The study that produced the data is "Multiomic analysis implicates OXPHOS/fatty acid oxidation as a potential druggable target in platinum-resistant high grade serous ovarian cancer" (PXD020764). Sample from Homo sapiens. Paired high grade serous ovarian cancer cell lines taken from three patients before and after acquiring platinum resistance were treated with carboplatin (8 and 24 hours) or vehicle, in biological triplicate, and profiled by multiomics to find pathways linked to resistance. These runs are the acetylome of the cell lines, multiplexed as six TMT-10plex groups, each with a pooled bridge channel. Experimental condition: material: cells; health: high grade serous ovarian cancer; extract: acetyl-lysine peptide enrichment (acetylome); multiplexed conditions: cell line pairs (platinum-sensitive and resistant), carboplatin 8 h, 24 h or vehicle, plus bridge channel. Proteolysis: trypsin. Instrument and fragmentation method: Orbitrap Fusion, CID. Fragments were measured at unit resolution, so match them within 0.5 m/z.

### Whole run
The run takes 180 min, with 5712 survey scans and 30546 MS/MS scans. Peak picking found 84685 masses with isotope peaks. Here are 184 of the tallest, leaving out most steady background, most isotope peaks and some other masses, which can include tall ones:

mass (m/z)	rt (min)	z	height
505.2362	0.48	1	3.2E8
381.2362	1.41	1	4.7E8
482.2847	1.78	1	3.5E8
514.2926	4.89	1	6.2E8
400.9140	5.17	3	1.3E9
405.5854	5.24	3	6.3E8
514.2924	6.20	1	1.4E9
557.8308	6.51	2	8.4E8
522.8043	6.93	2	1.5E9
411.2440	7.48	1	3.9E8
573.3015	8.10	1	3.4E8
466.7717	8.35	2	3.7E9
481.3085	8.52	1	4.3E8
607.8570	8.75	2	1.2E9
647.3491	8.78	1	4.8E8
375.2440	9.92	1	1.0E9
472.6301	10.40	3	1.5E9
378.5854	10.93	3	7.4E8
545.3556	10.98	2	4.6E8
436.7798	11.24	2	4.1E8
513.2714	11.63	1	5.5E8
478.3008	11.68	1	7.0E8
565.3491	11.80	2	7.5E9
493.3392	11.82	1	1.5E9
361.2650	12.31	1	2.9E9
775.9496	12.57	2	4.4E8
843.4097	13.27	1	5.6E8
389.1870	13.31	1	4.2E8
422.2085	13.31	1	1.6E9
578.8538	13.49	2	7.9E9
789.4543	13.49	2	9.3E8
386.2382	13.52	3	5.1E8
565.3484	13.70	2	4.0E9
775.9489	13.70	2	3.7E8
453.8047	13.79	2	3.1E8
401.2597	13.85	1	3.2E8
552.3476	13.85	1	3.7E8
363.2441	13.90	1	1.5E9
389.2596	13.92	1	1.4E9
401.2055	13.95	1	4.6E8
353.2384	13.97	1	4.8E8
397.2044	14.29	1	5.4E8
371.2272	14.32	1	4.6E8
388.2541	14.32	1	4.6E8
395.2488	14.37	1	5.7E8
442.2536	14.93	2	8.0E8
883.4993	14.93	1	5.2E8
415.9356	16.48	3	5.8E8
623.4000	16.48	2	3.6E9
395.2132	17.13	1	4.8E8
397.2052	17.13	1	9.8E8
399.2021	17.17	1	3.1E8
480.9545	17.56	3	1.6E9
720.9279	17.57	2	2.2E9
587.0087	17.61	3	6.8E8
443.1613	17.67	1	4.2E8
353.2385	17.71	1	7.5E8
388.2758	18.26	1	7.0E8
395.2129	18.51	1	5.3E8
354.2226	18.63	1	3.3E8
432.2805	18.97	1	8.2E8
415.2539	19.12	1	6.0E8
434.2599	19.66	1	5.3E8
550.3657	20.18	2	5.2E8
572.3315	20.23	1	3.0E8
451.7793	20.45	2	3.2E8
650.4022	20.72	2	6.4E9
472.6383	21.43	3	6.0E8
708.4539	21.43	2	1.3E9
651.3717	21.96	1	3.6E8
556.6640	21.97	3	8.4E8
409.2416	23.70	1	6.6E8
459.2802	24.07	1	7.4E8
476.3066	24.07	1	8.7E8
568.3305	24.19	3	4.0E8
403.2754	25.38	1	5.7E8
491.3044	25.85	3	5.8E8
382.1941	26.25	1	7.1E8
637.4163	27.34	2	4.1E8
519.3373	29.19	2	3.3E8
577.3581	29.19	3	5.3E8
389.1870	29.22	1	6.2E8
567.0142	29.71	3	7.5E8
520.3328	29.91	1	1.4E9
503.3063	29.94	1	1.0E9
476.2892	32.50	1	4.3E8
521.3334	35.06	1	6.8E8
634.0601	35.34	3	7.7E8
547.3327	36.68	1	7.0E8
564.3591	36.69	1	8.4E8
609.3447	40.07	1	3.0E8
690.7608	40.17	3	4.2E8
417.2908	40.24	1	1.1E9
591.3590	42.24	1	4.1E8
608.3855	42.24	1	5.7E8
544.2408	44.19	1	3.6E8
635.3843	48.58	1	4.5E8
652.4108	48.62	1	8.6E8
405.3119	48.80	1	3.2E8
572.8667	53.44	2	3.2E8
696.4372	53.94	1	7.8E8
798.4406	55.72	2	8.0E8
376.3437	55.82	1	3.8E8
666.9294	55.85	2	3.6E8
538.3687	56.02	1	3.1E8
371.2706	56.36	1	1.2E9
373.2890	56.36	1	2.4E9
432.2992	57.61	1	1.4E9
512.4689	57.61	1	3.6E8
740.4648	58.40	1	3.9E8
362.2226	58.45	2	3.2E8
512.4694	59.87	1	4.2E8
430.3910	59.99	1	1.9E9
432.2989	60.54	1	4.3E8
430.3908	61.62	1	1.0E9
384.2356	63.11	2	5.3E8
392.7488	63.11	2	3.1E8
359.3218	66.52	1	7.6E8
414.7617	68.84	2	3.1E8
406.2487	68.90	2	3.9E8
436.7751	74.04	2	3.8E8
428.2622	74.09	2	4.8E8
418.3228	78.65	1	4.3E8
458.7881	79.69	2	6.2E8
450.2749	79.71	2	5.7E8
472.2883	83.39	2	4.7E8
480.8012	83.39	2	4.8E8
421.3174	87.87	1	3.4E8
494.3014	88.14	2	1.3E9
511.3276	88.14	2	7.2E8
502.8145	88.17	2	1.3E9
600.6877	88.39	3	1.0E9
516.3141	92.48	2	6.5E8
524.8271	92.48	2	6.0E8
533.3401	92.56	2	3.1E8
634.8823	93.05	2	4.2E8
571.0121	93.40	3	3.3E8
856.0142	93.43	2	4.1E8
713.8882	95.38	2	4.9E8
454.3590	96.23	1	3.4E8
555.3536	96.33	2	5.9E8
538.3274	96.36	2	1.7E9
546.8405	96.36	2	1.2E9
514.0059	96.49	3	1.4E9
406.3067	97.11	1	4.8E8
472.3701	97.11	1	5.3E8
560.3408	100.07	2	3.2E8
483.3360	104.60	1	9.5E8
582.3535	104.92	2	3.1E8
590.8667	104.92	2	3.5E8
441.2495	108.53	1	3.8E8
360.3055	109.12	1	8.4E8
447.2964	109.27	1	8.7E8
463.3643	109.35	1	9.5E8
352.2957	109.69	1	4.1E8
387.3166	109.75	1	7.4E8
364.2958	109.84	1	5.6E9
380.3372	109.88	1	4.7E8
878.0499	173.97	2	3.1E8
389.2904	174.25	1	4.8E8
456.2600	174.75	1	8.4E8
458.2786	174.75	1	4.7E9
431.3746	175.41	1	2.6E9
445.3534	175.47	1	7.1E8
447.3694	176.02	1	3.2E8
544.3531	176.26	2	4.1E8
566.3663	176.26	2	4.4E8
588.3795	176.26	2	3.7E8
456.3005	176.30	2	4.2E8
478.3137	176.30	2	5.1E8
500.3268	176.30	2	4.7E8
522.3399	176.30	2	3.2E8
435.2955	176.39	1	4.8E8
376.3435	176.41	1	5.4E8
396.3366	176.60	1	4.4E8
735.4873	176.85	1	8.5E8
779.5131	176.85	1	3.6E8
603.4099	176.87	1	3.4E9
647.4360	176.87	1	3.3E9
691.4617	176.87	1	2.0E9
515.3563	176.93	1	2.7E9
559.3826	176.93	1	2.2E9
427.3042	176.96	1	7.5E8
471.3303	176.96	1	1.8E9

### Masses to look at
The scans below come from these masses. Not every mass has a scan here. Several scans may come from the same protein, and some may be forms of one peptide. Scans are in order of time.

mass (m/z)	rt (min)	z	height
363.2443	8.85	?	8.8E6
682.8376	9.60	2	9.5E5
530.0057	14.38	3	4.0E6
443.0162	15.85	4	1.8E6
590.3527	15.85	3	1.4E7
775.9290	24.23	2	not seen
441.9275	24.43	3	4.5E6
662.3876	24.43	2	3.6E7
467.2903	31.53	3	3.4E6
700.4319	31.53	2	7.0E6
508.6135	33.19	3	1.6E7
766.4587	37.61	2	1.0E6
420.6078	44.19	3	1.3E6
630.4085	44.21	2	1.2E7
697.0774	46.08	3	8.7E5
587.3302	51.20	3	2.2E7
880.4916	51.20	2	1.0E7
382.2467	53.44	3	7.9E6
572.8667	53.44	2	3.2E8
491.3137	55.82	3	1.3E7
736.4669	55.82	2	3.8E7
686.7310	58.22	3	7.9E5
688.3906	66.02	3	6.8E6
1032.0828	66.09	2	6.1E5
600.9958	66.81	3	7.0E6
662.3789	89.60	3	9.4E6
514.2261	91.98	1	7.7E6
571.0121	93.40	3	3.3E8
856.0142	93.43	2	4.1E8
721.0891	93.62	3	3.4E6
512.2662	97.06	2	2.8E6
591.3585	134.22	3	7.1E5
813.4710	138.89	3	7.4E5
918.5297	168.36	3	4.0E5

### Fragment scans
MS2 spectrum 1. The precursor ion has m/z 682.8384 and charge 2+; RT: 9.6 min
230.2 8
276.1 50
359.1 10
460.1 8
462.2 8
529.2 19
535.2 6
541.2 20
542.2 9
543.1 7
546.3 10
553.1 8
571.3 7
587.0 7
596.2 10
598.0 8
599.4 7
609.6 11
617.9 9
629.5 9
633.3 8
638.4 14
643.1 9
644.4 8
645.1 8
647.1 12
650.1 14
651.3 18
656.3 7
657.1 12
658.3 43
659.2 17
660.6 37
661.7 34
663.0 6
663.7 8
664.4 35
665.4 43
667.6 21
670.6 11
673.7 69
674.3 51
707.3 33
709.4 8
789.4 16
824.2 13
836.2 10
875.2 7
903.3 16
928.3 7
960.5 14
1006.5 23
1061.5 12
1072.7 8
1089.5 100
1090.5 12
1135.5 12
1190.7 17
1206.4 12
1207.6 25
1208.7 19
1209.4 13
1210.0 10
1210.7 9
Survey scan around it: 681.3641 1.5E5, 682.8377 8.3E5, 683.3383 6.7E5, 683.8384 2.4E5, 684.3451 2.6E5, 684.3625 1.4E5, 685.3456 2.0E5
Candidates:
1. [TMT6plex]-EK[Acetyl]EMNGETR, probability 0.99
Protein: Nucleolar RNA helicase 2 (DDX21, Q9NR30)
Explained peaks: 276.1 (y2); 359.1 (b1); 462.2 (y4); 529.2 (b2); 658.3 (b3); 659.2 (b3 M+1); 673.7 (parent-18(2+)); 707.3 (y6); 789.4 (b4); 836.2 (y7); 903.3 (b5); 960.5 (b6); 1006.5 (y8); 1061.5 (a7); 1089.5 (b7); 1090.5 (b7 M+1); 1190.7 (b8)

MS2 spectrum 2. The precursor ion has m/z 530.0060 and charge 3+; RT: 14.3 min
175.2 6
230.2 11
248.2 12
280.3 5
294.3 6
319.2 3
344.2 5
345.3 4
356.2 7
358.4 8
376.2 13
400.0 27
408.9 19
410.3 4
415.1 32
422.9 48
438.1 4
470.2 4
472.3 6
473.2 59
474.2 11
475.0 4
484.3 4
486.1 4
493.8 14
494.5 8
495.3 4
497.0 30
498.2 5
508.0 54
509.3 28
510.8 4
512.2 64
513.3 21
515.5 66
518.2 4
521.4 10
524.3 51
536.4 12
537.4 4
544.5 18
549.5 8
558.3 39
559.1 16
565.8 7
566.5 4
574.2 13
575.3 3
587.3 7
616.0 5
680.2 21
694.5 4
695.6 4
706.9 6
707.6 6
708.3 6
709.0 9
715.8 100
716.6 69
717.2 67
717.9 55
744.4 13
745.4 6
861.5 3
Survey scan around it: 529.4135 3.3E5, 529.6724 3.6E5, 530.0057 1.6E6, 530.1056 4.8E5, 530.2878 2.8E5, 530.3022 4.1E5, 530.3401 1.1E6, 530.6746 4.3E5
Candidates:
1. [TMT6plex]-K[TMT6plex]QEK[Acetyl]TPK[TMT6plex], probability 0.99
Protein: Nucleophosmin (NPM1, P06748) (or a close relative)
Explained peaks: 358.4 (b2(2+)); 376.2 (y1); 422.9 (b3(2+)); 473.2 (y2); 474.2 (y2 M+1); 508.0 (b4(2+)); 524.3 (parent-18(3+)); 558.3 (b5(2+)); 574.2 (y3); 575.3 (y3 M+1); 744.4 (y4); 745.4 (y4 M+1)

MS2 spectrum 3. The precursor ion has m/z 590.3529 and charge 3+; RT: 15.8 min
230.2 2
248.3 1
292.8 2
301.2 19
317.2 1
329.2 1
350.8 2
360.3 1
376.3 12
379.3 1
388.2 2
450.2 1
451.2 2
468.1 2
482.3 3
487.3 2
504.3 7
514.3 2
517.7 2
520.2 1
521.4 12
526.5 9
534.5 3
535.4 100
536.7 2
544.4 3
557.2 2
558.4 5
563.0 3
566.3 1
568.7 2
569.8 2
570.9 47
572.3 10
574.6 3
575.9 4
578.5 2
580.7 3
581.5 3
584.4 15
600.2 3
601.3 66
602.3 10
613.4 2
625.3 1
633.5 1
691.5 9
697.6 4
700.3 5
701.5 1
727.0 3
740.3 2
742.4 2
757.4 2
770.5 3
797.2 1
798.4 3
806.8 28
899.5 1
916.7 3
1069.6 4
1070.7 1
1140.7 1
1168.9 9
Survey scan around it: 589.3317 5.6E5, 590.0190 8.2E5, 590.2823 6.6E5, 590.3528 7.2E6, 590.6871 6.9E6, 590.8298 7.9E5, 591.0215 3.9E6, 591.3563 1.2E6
Candidates:
1. [TMT6plex]-RSAPGGGSK[Acetyl]VPQK[TMT6plex], probability 0.99
Protein: Nucleophosmin (NPM1, P06748)
Explained peaks: 301.2 (y3(2+)); 376.3 (y1); 487.3 (y2-17); 504.3 (y2); 526.5 (b9-18(2+) or b3-18); 535.4 (b9(2+)); 544.4 (b3); 575.9 (b10-18(2+)); 601.3 (y3); 602.3 (y3 M+1); 697.6 (b12(2+)); 700.3 (y4); 701.5 (y4 M+1); 1069.6 (b9); 1070.7 (b9 M+1); 1168.9 (b10)

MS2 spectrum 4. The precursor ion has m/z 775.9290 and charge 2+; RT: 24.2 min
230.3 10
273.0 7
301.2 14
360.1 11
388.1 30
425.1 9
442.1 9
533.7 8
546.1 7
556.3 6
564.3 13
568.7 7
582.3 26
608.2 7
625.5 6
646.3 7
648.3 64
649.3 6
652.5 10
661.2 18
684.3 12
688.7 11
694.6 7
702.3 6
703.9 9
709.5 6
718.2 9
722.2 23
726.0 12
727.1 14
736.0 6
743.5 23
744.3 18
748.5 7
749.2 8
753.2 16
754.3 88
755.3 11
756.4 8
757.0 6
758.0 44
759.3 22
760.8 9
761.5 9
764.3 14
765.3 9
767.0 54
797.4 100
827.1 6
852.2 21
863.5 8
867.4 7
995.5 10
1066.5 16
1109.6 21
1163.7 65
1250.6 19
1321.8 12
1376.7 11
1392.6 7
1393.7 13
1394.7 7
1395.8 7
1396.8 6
Candidates:
1. [TMT6plex]-ASPPGDLQNPK[Acetyl]R, probability 0.99
Protein: DNA fragmentation factor subunit alpha (DFFA, O00273)
Explained peaks: 273.0 (a1); 301.2 (b1); 360.1 (a2); 388.1 (b2); 425.1 (y3-17); 442.1 (y3); 533.7 (y9(2+)); 556.3 (y4); 564.3 (b4-18); 582.3 (b4); 684.3 (y5); 754.3 (b6); 755.3 (b6 M+1); 767.0 (parent-18(2+)); 797.4 (y6); 867.4 (b7); 995.5 (b8); 1066.5 (y9); 1109.6 (b9); 1163.7 (y10); 1250.6 (y11); 1376.7 (b11)

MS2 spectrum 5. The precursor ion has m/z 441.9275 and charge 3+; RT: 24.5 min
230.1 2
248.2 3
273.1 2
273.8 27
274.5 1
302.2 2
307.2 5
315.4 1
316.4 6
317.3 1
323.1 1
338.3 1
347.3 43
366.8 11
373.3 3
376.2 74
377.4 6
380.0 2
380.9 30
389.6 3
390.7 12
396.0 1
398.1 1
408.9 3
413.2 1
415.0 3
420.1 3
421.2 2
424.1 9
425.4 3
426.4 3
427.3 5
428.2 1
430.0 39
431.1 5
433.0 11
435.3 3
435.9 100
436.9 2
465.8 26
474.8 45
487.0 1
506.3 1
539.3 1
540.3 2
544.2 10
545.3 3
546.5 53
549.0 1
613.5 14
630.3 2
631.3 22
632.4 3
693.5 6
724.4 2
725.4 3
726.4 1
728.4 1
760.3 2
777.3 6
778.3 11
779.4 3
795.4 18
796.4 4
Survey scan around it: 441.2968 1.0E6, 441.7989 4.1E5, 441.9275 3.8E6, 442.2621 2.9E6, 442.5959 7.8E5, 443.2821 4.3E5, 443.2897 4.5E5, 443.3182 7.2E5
Candidates:
1. [TMT6plex]-GQESFK[Acetyl]K[TMT6plex], probability 0.95
Protein: Nucleophosmin (NPM1, P06748)
Explained peaks: 273.8 (y2(2+)); 307.2 (b4-18(2+)); 347.3 (y3(2+)); 376.2 (y1); 377.4 (y1 M+1); 380.9 (b5-18(2+)); 390.7 (y4(2+)); 435.9 (parent-18(3+)); 465.8 (b6-18(2+)); 474.8 (b6(2+)); 544.2 (b3); 545.3 (b3 M+1); 546.5 (y2); 631.3 (b4); 632.4 (b4 M+1); 693.5 (y3); 778.3 (b5); 779.4 (b5 M+1)

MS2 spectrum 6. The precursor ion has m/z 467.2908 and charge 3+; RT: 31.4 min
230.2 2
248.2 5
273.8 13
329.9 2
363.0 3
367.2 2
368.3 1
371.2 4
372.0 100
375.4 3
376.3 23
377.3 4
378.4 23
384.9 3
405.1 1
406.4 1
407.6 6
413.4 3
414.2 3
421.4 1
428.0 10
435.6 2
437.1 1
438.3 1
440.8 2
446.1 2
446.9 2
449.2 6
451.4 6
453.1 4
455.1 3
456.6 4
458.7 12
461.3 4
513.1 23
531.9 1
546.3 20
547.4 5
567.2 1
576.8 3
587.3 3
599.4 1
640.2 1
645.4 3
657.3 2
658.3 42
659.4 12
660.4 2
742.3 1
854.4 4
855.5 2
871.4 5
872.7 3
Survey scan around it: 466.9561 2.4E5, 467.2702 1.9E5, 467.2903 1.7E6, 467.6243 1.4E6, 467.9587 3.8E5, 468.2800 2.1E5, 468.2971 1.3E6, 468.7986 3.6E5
Candidates:
1. [TMT6plex]-VEEAPVK[Acetyl]K[TMT6plex], probability 0.99
Protein: Biorientation of chromosomes in cell division protein 1-like 1 (BOD1L1, Q8NFC6)
Explained peaks: 273.8 (y2(2+)); 329.9 (b4(2+)); 372.0 (y4(2+)); 376.3 (y1); 377.3 (y1 M+1); 378.4 (b5(2+)); 428.0 (b6(2+)); 513.1 (b7(2+)); 546.3 (y2); 547.4 (y2 M+1); 587.3 (b3); 645.4 (y3); 658.3 (b4); 659.4 (b4 M+1); 854.4 (b6); 855.5 (b6 M+1)

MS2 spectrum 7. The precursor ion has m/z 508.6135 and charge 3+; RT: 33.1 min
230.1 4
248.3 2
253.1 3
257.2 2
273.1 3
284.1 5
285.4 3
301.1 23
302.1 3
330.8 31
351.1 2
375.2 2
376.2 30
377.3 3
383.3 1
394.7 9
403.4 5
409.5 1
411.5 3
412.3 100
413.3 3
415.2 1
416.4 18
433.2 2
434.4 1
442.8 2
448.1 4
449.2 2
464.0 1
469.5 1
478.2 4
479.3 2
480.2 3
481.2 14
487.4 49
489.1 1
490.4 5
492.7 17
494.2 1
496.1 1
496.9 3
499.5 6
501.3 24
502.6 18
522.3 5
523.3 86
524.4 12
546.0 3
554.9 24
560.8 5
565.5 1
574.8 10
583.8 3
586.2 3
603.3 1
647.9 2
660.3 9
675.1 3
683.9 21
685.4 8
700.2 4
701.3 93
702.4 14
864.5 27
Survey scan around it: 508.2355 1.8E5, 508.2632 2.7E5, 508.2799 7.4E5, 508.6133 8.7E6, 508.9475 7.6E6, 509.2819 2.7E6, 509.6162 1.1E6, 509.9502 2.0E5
Candidates:
1. [TMT6plex]-ADK[Acetyl]DYHFK[TMT6plex], probability 0.99
Protein: Nucleophosmin (NPM1, P06748)
Explained peaks: 273.1 (a1); 301.1 (b1); 330.8 (y3(2+)); 376.2 (y1); 377.3 (y1 M+1); 412.3 (y4(2+)); 492.7 (b6-17(2+) or b6-18(2+)); 501.3 (b6(2+)); 502.6 (parent-18(3+)); 523.3 (y2); 524.4 (y2 M+1); 554.9 (y6(2+)); 574.8 (b7(2+)); 586.2 (b3); 660.3 (y3); 701.3 (b4); 702.4 (b4 M+1)

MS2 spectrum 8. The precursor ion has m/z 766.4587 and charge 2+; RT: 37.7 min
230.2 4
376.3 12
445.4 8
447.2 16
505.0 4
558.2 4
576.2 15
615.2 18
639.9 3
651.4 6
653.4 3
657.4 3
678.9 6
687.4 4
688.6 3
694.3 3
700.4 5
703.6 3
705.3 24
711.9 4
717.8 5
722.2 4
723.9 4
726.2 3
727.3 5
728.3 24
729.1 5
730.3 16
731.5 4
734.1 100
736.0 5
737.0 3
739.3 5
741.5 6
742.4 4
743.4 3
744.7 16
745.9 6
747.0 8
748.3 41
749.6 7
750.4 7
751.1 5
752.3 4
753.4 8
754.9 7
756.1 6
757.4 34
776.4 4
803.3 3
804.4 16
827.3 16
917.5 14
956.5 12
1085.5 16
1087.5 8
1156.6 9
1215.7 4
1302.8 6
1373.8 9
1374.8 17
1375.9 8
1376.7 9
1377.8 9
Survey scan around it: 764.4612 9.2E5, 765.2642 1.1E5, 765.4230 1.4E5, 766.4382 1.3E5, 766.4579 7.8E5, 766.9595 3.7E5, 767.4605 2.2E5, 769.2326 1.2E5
Candidates:
1. [TMT6plex]-SQK[Acetyl]LVEEAK[TMT6plex], probability 0.99
Protein: GrpE protein homolog 1, mitochondrial (GRPEL1, Q9HAV7)
Explained peaks: 376.3 (y1); 447.2 (y2); 558.2 (y3-18); 576.2 (y3); 615.2 (b3); 687.4 (y4-18); 700.4 (a4); 705.3 (y4); 728.3 (b4); 729.1 (b4 M+1); 757.4 (parent-18(2+)); 804.4 (y5); 827.3 (b5); 917.5 (y6); 956.5 (b6); 1085.5 (b7); 1087.5 (y7); 1156.6 (b8); 1215.7 (y8)

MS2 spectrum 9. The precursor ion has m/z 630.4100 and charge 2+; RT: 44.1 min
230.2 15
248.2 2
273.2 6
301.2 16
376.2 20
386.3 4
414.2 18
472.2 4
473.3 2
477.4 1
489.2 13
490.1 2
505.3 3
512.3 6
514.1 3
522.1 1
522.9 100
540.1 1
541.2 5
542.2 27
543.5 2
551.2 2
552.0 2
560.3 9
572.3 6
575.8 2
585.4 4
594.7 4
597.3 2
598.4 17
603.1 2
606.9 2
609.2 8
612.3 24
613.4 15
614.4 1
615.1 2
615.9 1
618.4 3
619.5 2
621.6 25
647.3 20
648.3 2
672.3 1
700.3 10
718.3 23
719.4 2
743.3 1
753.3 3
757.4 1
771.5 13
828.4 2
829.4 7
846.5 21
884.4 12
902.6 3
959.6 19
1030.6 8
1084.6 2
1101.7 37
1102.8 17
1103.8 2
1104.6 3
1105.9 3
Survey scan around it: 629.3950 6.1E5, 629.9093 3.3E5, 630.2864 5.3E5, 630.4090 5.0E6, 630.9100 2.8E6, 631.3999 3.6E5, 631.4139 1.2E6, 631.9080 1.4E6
Candidates:
1. [TMT6plex]-ALQASALK[TMT6plex], probability 0.99
Protein: Fructose-bisphosphate aldolase A (ALDOA, P04075)
Explained peaks: 273.2 (a1); 301.2 (b1); 376.2 (y1); 386.3 (a2); 414.2 (b2); 472.2 (y2-17); 489.2 (y2); 490.1 (y2 M+1); 514.1 (a3); 542.2 (b3); 560.3 (y3); 585.4 (a4); 621.6 (parent-18(2+)); 647.3 (y4); 648.3 (y4 M+1); 700.3 (b5); 718.3 (y5); 719.4 (y5 M+1); 753.3 (b6-18); 771.5 (b6); 828.4 (y6-18); 829.4 (y6-17); 846.5 (y6); 884.4 (b7); 959.6 (y7)

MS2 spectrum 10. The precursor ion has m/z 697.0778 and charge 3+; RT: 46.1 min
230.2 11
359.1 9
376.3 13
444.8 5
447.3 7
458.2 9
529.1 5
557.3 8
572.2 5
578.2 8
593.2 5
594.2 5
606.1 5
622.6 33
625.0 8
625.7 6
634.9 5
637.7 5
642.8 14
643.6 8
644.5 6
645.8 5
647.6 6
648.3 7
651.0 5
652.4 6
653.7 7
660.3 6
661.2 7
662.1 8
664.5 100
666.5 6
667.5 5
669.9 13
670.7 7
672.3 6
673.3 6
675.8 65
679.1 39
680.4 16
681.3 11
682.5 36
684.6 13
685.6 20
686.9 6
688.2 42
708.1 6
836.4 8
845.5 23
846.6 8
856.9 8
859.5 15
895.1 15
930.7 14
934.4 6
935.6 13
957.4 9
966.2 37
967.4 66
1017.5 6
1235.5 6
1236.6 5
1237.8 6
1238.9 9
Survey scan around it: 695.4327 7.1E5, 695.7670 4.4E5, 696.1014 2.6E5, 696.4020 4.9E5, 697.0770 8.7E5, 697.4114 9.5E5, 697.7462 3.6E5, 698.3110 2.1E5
Candidates:
1. [TMT6plex]-AAGFK[Acetyl]TSPGRPLGTTK[TMT6plex], probability 0.90
Protein: UPF0461 protein C5orf24 (C5orf24, Q7Z6I8)
Explained peaks: 376.3 (y1); 578.2 (y3 or y9(2+)); 845.5 (y6); 846.6 (y6 M+1); 859.5 (y14(2+)); 895.1 (y15(2+)); 934.4 (b7)

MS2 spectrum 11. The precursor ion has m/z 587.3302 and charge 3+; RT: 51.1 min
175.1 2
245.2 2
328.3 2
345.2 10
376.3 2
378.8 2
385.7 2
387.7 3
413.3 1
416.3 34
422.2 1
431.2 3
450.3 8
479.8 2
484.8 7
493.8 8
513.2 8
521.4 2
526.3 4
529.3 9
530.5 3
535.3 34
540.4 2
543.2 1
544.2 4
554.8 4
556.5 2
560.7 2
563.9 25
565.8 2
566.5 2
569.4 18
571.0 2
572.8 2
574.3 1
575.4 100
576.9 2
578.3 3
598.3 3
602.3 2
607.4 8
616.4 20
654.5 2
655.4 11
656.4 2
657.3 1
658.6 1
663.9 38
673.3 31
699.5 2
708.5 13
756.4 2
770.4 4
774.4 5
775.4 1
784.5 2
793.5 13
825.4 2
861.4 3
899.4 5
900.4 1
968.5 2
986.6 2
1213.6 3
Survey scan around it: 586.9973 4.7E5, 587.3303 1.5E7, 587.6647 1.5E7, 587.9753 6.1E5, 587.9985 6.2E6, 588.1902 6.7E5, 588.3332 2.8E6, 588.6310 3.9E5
Candidates:
1. [TMT6plex]-GILAADESTGSIAK[Acetyl]R, probability 0.99
Protein: Fructose-bisphosphate aldolase A (ALDOA, P04075)
Explained peaks: 345.2 (y2); 378.8 (y7-18(2+)); 387.7 (y7(2+)); 416.3 (y3); 431.2 (y8(2+)); 450.3 (b7(2+)); 484.8 (b8-18(2+)); 493.8 (b8(2+)); 513.2 (b3); 529.3 (y4); 535.3 (b9-18(2+)); 563.9 (b10-18(2+)); 572.8 (b10(2+)); 598.3 (y5-18); 607.4 (b11-18(2+)); 616.4 (b11(2+) or y5); 655.4 (b5); 656.4 (b5 M+1); 663.9 (b12-18(2+)); 673.3 (y6); 708.5 (b13(2+)); 770.4 (b6); 774.4 (y7); 775.4 (y7 M+1); 784.5 (b14-18(2+)); 793.5 (b14(2+)); 861.4 (y8); 899.4 (b7); 900.4 (b7 M+1); 986.6 (b8); 1213.6 (b11-18)

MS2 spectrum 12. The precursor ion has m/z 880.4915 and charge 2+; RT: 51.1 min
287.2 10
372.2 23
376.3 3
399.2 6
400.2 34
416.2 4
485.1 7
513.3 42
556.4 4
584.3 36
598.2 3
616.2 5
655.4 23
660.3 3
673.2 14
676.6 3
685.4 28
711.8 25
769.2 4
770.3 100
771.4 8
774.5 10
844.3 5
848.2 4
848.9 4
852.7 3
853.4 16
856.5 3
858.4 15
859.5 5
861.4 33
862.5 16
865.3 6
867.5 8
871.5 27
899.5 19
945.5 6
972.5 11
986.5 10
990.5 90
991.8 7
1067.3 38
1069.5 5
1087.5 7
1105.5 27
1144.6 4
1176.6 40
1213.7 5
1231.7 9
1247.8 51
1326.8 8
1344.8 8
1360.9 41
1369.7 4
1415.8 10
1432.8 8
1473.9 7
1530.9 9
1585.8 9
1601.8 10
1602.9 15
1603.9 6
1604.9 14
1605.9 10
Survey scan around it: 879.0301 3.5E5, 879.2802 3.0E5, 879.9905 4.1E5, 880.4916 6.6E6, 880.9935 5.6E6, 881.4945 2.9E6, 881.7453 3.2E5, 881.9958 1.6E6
Same neutral mass as scan 11, in a different charge state and at about the same time. The peaks in common include scan 11's b5, b6, b7, b8, y3, y6, y7 and y8.
Candidates:
1. [TMT6plex]-GILAADESTGSIAK[Acetyl]R, probability 0.99
Protein: Fructose-bisphosphate aldolase A (ALDOA, P04075)
Explained peaks: 287.2 (b1); 372.2 (a2); 399.2 (y3-17); 400.2 (b2); 416.2 (y3); 513.3 (b3); 556.4 (a4); 584.3 (b4); 598.2 (y5-18); 616.2 (y5); 655.4 (b5); 673.2 (y6); 770.3 (b6); 771.4 (b6 M+1); 774.5 (y7); 861.4 (y8); 862.5 (y8 M+1); 871.5 (parent-18(2+)); 899.5 (b7); 972.5 (y9-18); 986.5 (b8); 990.5 (y9); 1069.5 (b9-18); 1105.5 (y10); 1144.6 (b10); 1176.6 (y11); 1213.7 (b11-18); 1231.7 (b11); 1247.8 (y12); 1326.8 (b12-18); 1344.8 (b12); 1360.9 (y13); 1415.8 (b13); 1473.9 (y14); 1585.8 (b14)

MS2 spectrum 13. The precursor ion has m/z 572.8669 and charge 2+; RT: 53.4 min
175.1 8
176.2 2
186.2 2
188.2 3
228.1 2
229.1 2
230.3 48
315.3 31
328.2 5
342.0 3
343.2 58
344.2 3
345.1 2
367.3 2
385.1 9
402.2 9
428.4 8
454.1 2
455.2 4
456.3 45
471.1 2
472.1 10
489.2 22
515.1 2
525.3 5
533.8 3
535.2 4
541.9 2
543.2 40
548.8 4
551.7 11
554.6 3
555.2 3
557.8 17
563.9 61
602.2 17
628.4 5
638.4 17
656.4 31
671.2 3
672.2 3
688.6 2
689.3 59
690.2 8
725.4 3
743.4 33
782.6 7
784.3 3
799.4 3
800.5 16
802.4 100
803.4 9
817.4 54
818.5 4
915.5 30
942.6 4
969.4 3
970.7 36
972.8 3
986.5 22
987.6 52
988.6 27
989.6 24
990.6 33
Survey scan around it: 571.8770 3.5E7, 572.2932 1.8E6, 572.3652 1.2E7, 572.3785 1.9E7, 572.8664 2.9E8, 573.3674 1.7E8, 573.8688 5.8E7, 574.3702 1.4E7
Candidates:
1. [TMT6plex]-LLSISGK[Acetyl]R, probability 0.99
Protein: Nucleophosmin (NPM1, P06748)
Explained peaks: 175.1 (y1); 315.3 (a1); 343.2 (b1); 385.1 (y3-17); 402.2 (y3); 428.4 (a2); 456.3 (b2); 471.1 (y4-18); 472.1 (y4-17); 489.2 (y4); 525.3 (b3-18); 543.2 (b3); 563.9 (parent-18(2+)); 602.2 (y5); 628.4 (a4); 638.4 (b4-18); 656.4 (b4); 671.2 (y6-18); 689.3 (y6); 690.2 (y6 M+1); 725.4 (b5-18); 743.4 (b5); 784.3 (y7-18); 800.5 (b6); 802.4 (y7); 803.4 (y7 M+1); 942.6 (a7); 970.7 (b7)

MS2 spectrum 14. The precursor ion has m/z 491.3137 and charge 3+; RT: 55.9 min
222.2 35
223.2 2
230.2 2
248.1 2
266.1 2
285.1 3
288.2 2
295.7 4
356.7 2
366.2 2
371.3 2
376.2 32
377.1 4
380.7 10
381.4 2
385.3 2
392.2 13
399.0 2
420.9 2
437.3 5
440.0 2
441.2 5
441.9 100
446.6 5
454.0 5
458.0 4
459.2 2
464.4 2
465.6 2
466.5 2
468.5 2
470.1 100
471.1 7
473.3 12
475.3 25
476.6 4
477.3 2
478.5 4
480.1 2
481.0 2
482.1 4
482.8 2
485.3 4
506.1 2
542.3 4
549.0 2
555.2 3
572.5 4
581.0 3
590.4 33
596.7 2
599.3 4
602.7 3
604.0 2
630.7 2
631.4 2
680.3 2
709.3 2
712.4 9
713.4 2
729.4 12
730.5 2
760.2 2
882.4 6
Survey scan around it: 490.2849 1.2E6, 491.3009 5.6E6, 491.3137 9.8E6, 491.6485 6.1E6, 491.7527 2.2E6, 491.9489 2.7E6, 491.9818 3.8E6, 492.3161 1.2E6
Candidates:
1. [TMT6plex]-GGVVGIK[Acetyl]VDK[TMT6plex], probability 0.95
Protein: Fructose-bisphosphate aldolase A (ALDOA, P04075)
Explained peaks: 222.2 (b3(2+)); 356.7 (b6(2+)); 376.2 (y1); 377.1 (y1 M+1); 380.7 (y4(2+)); 437.3 (y5(2+)); 441.9 (b7(2+)); 473.3 (y2-18); 542.3 (b4); 590.4 (y3); 599.3 (b5); 712.4 (b6); 713.4 (b6 M+1); 882.4 (b7)

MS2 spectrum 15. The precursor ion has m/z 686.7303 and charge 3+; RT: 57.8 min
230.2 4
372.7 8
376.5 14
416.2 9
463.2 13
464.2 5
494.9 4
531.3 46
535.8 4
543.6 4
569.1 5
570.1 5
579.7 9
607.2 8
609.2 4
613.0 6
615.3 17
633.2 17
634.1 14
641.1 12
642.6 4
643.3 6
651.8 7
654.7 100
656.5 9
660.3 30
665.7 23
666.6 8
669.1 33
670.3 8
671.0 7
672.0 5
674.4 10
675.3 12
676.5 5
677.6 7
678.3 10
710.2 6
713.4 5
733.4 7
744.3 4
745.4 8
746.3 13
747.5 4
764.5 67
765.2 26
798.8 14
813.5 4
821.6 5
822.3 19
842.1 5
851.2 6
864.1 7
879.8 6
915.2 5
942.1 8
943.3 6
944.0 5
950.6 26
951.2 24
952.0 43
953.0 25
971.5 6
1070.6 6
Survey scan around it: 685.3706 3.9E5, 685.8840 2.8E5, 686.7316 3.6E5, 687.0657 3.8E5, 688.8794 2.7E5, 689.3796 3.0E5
Candidates:
1. [TMT6plex]-ADDGRPFPQVIK[Acetyl]SK[TMT6plex], probability 0.99
Protein: Fructose-bisphosphate aldolase A (ALDOA, P04075)
Explained peaks: 372.7 (b5(2+)); 416.2 (b2); 463.2 (y2); 464.2 (y2 M+1); 494.9 (b7(2+)); 531.3 (b3); 535.8 (y7(2+)); 570.1 (b4-18); 607.2 (b9(2+)); 609.2 (y8(2+)); 615.3 (y3-18); 633.2 (y3); 713.4 (b11(2+)); 744.3 (b5); 746.3 (y4); 747.5 (y4 M+1); 764.5 (y11(2+)); 798.8 (b12(2+)); 822.3 (y12(2+)); 842.1 (b13(2+)); 1070.6 (y7)

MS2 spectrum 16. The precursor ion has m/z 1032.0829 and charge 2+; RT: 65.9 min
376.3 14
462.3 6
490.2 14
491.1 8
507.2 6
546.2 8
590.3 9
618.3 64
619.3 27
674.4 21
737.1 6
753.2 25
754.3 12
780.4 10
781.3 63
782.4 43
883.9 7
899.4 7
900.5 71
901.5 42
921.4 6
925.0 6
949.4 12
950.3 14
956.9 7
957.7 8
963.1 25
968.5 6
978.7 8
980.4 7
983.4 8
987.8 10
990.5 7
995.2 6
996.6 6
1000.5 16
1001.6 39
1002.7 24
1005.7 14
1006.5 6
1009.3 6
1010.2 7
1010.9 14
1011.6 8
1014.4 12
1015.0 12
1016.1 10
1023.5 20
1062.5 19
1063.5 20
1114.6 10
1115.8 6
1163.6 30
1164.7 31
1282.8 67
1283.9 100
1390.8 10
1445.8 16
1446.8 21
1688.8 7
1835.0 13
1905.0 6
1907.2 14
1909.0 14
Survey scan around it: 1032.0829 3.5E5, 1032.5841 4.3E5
Candidates:
1. [TMT6plex]-PYQYPALTPEQK[Acetyl]K[TMT6plex], probability 0.99
Protein: Fructose-bisphosphate aldolase A (ALDOA, P04075)
Explained peaks: 376.3 (y1); 462.3 (a2); 490.2 (b2); 546.2 (y2); 590.3 (a3); 618.3 (b3); 619.3 (b3 M+1); 674.4 (y3); 781.3 (b4); 900.5 (y5); 901.5 (y5 M+1); 921.4 (a6); 949.4 (b6); 983.4 (y6-18); 1001.6 (y6); 1002.7 (y6 M+1); 1062.5 (b7); 1114.6 (y7); 1163.6 (b8); 1282.8 (y9); 1445.8 (y10)

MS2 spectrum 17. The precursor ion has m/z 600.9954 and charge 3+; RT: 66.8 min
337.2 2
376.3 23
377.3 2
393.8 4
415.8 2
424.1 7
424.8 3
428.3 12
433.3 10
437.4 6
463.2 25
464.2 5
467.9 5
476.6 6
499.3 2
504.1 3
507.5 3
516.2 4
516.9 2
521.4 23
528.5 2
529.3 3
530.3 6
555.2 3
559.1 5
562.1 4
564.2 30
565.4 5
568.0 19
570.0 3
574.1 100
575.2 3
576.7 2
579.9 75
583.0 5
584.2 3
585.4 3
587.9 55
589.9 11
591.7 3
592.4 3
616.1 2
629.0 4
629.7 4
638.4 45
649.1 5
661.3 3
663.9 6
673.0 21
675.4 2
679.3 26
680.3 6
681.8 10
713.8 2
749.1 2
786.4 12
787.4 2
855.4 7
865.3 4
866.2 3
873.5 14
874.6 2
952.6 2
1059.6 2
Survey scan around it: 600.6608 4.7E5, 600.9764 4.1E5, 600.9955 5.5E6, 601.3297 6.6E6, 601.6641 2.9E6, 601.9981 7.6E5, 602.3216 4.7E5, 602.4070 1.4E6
Candidates:
1. [TMT6plex]-K[Acetyl]PEDWDERPK[TMT6plex] isolated at M+1, probability 0.70
Protein: Calnexin (CANX, P27824), if the peptide is right
Explained peaks: 376.3 (y1); 377.3 (y1 M+1); 428.3 (y5-18(2+)); 521.4 (y6-18(2+) or b6(2+)); 530.3 (y6(2+)); 587.9 (y7(2+)); 873.5 (y5); 874.6 (y5 M+1); 1059.6 (y6)

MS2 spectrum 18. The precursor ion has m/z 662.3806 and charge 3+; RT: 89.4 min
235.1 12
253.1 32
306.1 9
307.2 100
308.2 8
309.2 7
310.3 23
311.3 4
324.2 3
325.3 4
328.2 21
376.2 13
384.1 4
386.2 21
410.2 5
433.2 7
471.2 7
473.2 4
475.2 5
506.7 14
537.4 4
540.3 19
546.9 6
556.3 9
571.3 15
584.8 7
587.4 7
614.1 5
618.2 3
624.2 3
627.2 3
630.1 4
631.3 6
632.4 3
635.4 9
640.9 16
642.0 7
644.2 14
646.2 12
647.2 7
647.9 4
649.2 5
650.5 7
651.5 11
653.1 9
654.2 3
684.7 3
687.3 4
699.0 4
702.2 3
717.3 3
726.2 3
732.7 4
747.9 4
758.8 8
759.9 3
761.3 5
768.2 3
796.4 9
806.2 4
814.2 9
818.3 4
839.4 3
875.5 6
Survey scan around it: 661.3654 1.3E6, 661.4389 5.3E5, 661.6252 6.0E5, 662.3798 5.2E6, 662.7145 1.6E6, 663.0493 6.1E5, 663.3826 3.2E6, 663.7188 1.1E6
Candidates:
1. [TMT6plex]-M[Oxidation]PPQLQNGLNLSAK[TMT6plex], probability 0.40
Protein: Phosphoenolpyruvate carboxykinase, cytosolic [GTP] (PCK1, P35558), if the peptide is right
Explained peaks: 376.2 (y1); 556.3 (b8(2+)); 571.3 (b3); 587.4 (y9(2+)); 644.2 (y10(2+)); 761.3 (y5)

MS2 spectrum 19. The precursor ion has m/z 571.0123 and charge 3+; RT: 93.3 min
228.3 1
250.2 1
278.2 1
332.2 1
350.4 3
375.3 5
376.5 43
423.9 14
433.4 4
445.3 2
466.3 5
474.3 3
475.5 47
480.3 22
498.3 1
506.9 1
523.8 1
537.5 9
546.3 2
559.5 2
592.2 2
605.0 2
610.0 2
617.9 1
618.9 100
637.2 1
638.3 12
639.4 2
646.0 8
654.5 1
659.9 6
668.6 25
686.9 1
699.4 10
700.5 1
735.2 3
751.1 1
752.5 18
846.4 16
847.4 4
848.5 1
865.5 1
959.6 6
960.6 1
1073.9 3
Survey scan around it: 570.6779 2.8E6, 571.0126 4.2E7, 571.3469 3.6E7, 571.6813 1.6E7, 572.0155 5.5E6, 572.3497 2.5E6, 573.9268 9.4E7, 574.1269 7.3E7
Candidates:
1. [TMT6plex]-VEAK[Acetyl]FINYVK[TMT6plex], probability 0.99
Protein: Nucleophosmin (NPM1, P06748)
Explained peaks: 350.4 (b4(2+)); 376.5 (y1); 423.9 (b5(2+)); 433.4 (y5(2+)); 475.5 (y2); 480.3 (b6(2+)); 537.5 (b7(2+)); 618.9 (b8(2+)); 638.3 (y3); 639.4 (y3 M+1); 668.6 (b9(2+)); 699.4 (b4); 700.5 (b4 M+1); 752.5 (y4); 846.4 (b5); 847.4 (b5 M+1); 959.6 (b6); 960.6 (b6 M+1)

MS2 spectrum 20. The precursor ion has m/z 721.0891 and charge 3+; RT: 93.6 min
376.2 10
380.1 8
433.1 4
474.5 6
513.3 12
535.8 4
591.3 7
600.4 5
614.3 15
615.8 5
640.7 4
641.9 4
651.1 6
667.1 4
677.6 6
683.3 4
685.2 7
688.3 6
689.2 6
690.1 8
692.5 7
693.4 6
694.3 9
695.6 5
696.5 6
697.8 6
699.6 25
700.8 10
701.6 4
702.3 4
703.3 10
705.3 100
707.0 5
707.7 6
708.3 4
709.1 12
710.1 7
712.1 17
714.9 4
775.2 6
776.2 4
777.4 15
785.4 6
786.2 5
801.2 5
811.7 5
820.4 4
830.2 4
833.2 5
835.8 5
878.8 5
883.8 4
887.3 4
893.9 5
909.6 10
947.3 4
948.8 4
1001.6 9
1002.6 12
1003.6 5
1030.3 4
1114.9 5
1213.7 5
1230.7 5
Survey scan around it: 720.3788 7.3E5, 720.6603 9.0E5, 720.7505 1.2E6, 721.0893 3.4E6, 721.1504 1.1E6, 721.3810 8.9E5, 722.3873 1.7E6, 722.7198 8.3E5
Candidates:
1. [TMT6plex]-LFTPSPEIVK[Acetyl]YTHK[TMT6plex] isolated at M+1, probability 0.99
Protein: Polyribonucleotide nucleotidyltransferase 1, mitochondrial (PNPT1, Q8TCS8)
Explained peaks: 376.2 (y1); 513.3 (y2); 591.3 (b3); 614.3 (y3); 688.3 (b4); 777.4 (y4); 785.4 (y11(2+)); 909.6 (y13(2+)); 1001.6 (b7); 1213.7 (b9)

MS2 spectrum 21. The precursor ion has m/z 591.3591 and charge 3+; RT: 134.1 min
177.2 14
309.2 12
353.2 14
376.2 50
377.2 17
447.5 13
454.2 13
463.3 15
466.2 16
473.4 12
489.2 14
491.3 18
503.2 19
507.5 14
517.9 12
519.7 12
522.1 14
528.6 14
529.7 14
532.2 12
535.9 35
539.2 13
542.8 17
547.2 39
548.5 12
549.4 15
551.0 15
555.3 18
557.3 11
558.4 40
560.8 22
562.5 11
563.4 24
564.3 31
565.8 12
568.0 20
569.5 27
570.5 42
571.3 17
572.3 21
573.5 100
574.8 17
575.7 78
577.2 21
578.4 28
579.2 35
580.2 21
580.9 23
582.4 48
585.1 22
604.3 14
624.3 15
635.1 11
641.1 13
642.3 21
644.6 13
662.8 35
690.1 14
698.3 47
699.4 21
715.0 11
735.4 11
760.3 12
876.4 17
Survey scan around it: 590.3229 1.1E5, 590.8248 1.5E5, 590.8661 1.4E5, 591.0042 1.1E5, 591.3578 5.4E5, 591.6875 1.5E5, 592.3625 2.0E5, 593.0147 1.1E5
Candidates: no peptide assigned

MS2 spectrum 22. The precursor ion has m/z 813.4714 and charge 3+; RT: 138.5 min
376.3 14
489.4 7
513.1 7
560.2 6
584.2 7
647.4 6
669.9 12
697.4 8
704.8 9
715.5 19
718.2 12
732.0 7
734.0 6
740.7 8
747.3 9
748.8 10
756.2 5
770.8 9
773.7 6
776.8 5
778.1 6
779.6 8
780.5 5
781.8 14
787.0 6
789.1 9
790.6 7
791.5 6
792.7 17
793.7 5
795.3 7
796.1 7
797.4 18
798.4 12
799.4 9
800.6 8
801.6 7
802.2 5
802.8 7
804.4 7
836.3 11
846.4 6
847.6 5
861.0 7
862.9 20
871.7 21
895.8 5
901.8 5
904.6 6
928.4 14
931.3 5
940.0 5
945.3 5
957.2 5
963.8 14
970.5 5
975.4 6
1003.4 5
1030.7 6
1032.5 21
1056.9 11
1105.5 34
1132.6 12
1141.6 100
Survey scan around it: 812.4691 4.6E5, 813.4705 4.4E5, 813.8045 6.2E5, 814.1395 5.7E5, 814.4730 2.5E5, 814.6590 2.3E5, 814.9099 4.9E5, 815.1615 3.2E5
Relative to scan 9, the neutral mass is about 1178.59 Da heavier. The peaks in common include scan 9's y1, y2, y3, y4, y5 and y6.
Candidates:
1. [TMT6plex]-PWALTFSYGRALQASALK[TMT6plex], probability 0.99
Protein: Fructose-bisphosphate aldolase A (ALDOA, P04075)
Explained peaks: 376.3 (y1); 489.4 (y2); 513.1 (b2); 560.2 (y3); 584.2 (b3); 647.4 (y4); 697.4 (b4); 704.8 (b10(2+) or y17(3+)); 718.2 (y5); 747.3 (y12(2+)); 797.4 (b12(2+)); 846.4 (y6); 861.0 (b13(2+)); 871.7 (y14(2+)); 928.4 (y15(2+) or b6-17); 940.0 (b15(2+)); 945.3 (b6); 963.8 (y16(2+)); 975.4 (b16(2+)); 1030.7 (y8); 1032.5 (b7); 1056.9 (y17(2+))

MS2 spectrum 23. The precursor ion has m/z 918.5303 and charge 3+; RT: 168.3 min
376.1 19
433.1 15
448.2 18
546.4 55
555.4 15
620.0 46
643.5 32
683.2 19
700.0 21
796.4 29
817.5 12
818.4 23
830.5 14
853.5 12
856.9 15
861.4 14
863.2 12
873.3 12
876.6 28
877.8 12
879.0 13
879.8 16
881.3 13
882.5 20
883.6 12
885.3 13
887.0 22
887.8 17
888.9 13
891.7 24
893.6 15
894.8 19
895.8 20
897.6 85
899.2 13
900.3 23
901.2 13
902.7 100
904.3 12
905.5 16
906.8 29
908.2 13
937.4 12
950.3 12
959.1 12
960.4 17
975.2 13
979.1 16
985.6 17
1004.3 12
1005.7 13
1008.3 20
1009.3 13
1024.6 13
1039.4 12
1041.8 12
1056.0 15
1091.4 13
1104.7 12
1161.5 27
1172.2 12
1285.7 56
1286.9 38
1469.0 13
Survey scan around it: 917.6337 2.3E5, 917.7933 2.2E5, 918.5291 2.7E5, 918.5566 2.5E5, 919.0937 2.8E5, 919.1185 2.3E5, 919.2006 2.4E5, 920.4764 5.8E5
Candidates:
1. [TMT6plex]-ANNPGIVLTFVLPTEQFHLGK[TMT6plex], probability 0.99
Protein: Probable ATP-dependent RNA helicase DDX56 (DDX56, Q9NY93)
Explained peaks: 376.1 (y1); 433.1 (y2); 546.4 (y3); 620.0 (b10-18(2+)); 643.5 (y9(2+)); 683.2 (b5 or y4); 700.0 (y10(2+)); 796.4 (b6); 830.5 (y5); 873.3 (y13(2+)); 1285.7 (y9); 1469.0 (b12)

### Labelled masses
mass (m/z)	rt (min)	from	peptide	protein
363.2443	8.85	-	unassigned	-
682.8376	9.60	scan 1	[TMT6plex]-EK[Acetyl]EMNGETR	DDX21
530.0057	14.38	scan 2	[TMT6plex]-K[TMT6plex]QEK[Acetyl]TPK[TMT6plex]	NPM1 (or a close relative)
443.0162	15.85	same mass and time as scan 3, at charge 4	[TMT6plex]-RSAPGGGSK[Acetyl]VPQK[TMT6plex]	NPM1
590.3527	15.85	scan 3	[TMT6plex]-RSAPGGGSK[Acetyl]VPQK[TMT6plex]	NPM1
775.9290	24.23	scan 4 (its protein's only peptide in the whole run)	[TMT6plex]-ASPPGDLQNPK[Acetyl]R	DFFA (rests on one peptide)
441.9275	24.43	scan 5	[TMT6plex]-GQESFK[Acetyl]K[TMT6plex]	NPM1
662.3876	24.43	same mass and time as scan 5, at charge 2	[TMT6plex]-GQESFK[Acetyl]K[TMT6plex]	NPM1
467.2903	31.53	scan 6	[TMT6plex]-VEEAPVK[Acetyl]K[TMT6plex]	BOD1L1
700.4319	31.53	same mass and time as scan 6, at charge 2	[TMT6plex]-VEEAPVK[Acetyl]K[TMT6plex]	BOD1L1
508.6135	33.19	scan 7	[TMT6plex]-ADK[Acetyl]DYHFK[TMT6plex]	NPM1
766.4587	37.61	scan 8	[TMT6plex]-SQK[Acetyl]LVEEAK[TMT6plex]	GRPEL1
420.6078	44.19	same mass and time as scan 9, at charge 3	[TMT6plex]-ALQASALK[TMT6plex]	ALDOA
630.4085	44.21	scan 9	[TMT6plex]-ALQASALK[TMT6plex]	ALDOA
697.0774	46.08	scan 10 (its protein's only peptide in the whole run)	[TMT6plex]-AAGFK[Acetyl]TSPGRPLGTTK[TMT6plex]	C5orf24 (rests on one peptide)
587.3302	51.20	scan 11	[TMT6plex]-GILAADESTGSIAK[Acetyl]R	ALDOA
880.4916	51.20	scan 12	[TMT6plex]-GILAADESTGSIAK[Acetyl]R	ALDOA
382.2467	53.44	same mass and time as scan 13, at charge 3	[TMT6plex]-LLSISGK[Acetyl]R	NPM1
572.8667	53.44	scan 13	[TMT6plex]-LLSISGK[Acetyl]R	NPM1
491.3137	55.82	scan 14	[TMT6plex]-GGVVGIK[Acetyl]VDK[TMT6plex]	ALDOA
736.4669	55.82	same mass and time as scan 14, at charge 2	[TMT6plex]-GGVVGIK[Acetyl]VDK[TMT6plex]	ALDOA
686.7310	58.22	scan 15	[TMT6plex]-ADDGRPFPQVIK[Acetyl]SK[TMT6plex]	ALDOA
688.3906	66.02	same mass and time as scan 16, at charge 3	[TMT6plex]-PYQYPALTPEQK[Acetyl]K[TMT6plex]	ALDOA
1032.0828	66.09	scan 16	[TMT6plex]-PYQYPALTPEQK[Acetyl]K[TMT6plex]	ALDOA
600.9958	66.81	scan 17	[TMT6plex]-K[Acetyl]PEDWDERPK[TMT6plex] isolated at M+1 (uncertain)	CANX, if the peptide is right
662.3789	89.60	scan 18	[TMT6plex]-M[Oxidation]PPQLQNGLNLSAK[TMT6plex] (only a guess)	PCK1, if the peptide is right
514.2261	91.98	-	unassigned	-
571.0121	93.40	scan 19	[TMT6plex]-VEAK[Acetyl]FINYVK[TMT6plex]	NPM1
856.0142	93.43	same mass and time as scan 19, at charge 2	[TMT6plex]-VEAK[Acetyl]FINYVK[TMT6plex]	NPM1
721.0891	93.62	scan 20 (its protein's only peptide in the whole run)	[TMT6plex]-LFTPSPEIVK[Acetyl]YTHK[TMT6plex] isolated at M+1	PNPT1 (rests on one peptide)
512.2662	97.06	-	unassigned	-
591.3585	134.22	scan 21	unassigned	-
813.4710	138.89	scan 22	[TMT6plex]-PWALTFSYGRALQASALK[TMT6plex]	ALDOA
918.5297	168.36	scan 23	[TMT6plex]-ANNPGIVLTFVLPTEQFHLGK[TMT6plex]	DDX56

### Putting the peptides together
- Scans 2, 3, 5, 7, 13 and 19: 6 peptides of Nucleophosmin (NPM1, P06748). These scans cover residues 25-32, 135-154, 224-236 and 264-273 of its 294 residues. 1 of the peptides could also come from a close relative.
- Scans 9, 11, 12, 14, 15, 16 and 22: 6 peptides of Fructose-bisphosphate aldolase A (ALDOA, P04075). These scans cover residues 2-14, 29-43, 88-111 and 295-312 of its 364 residues.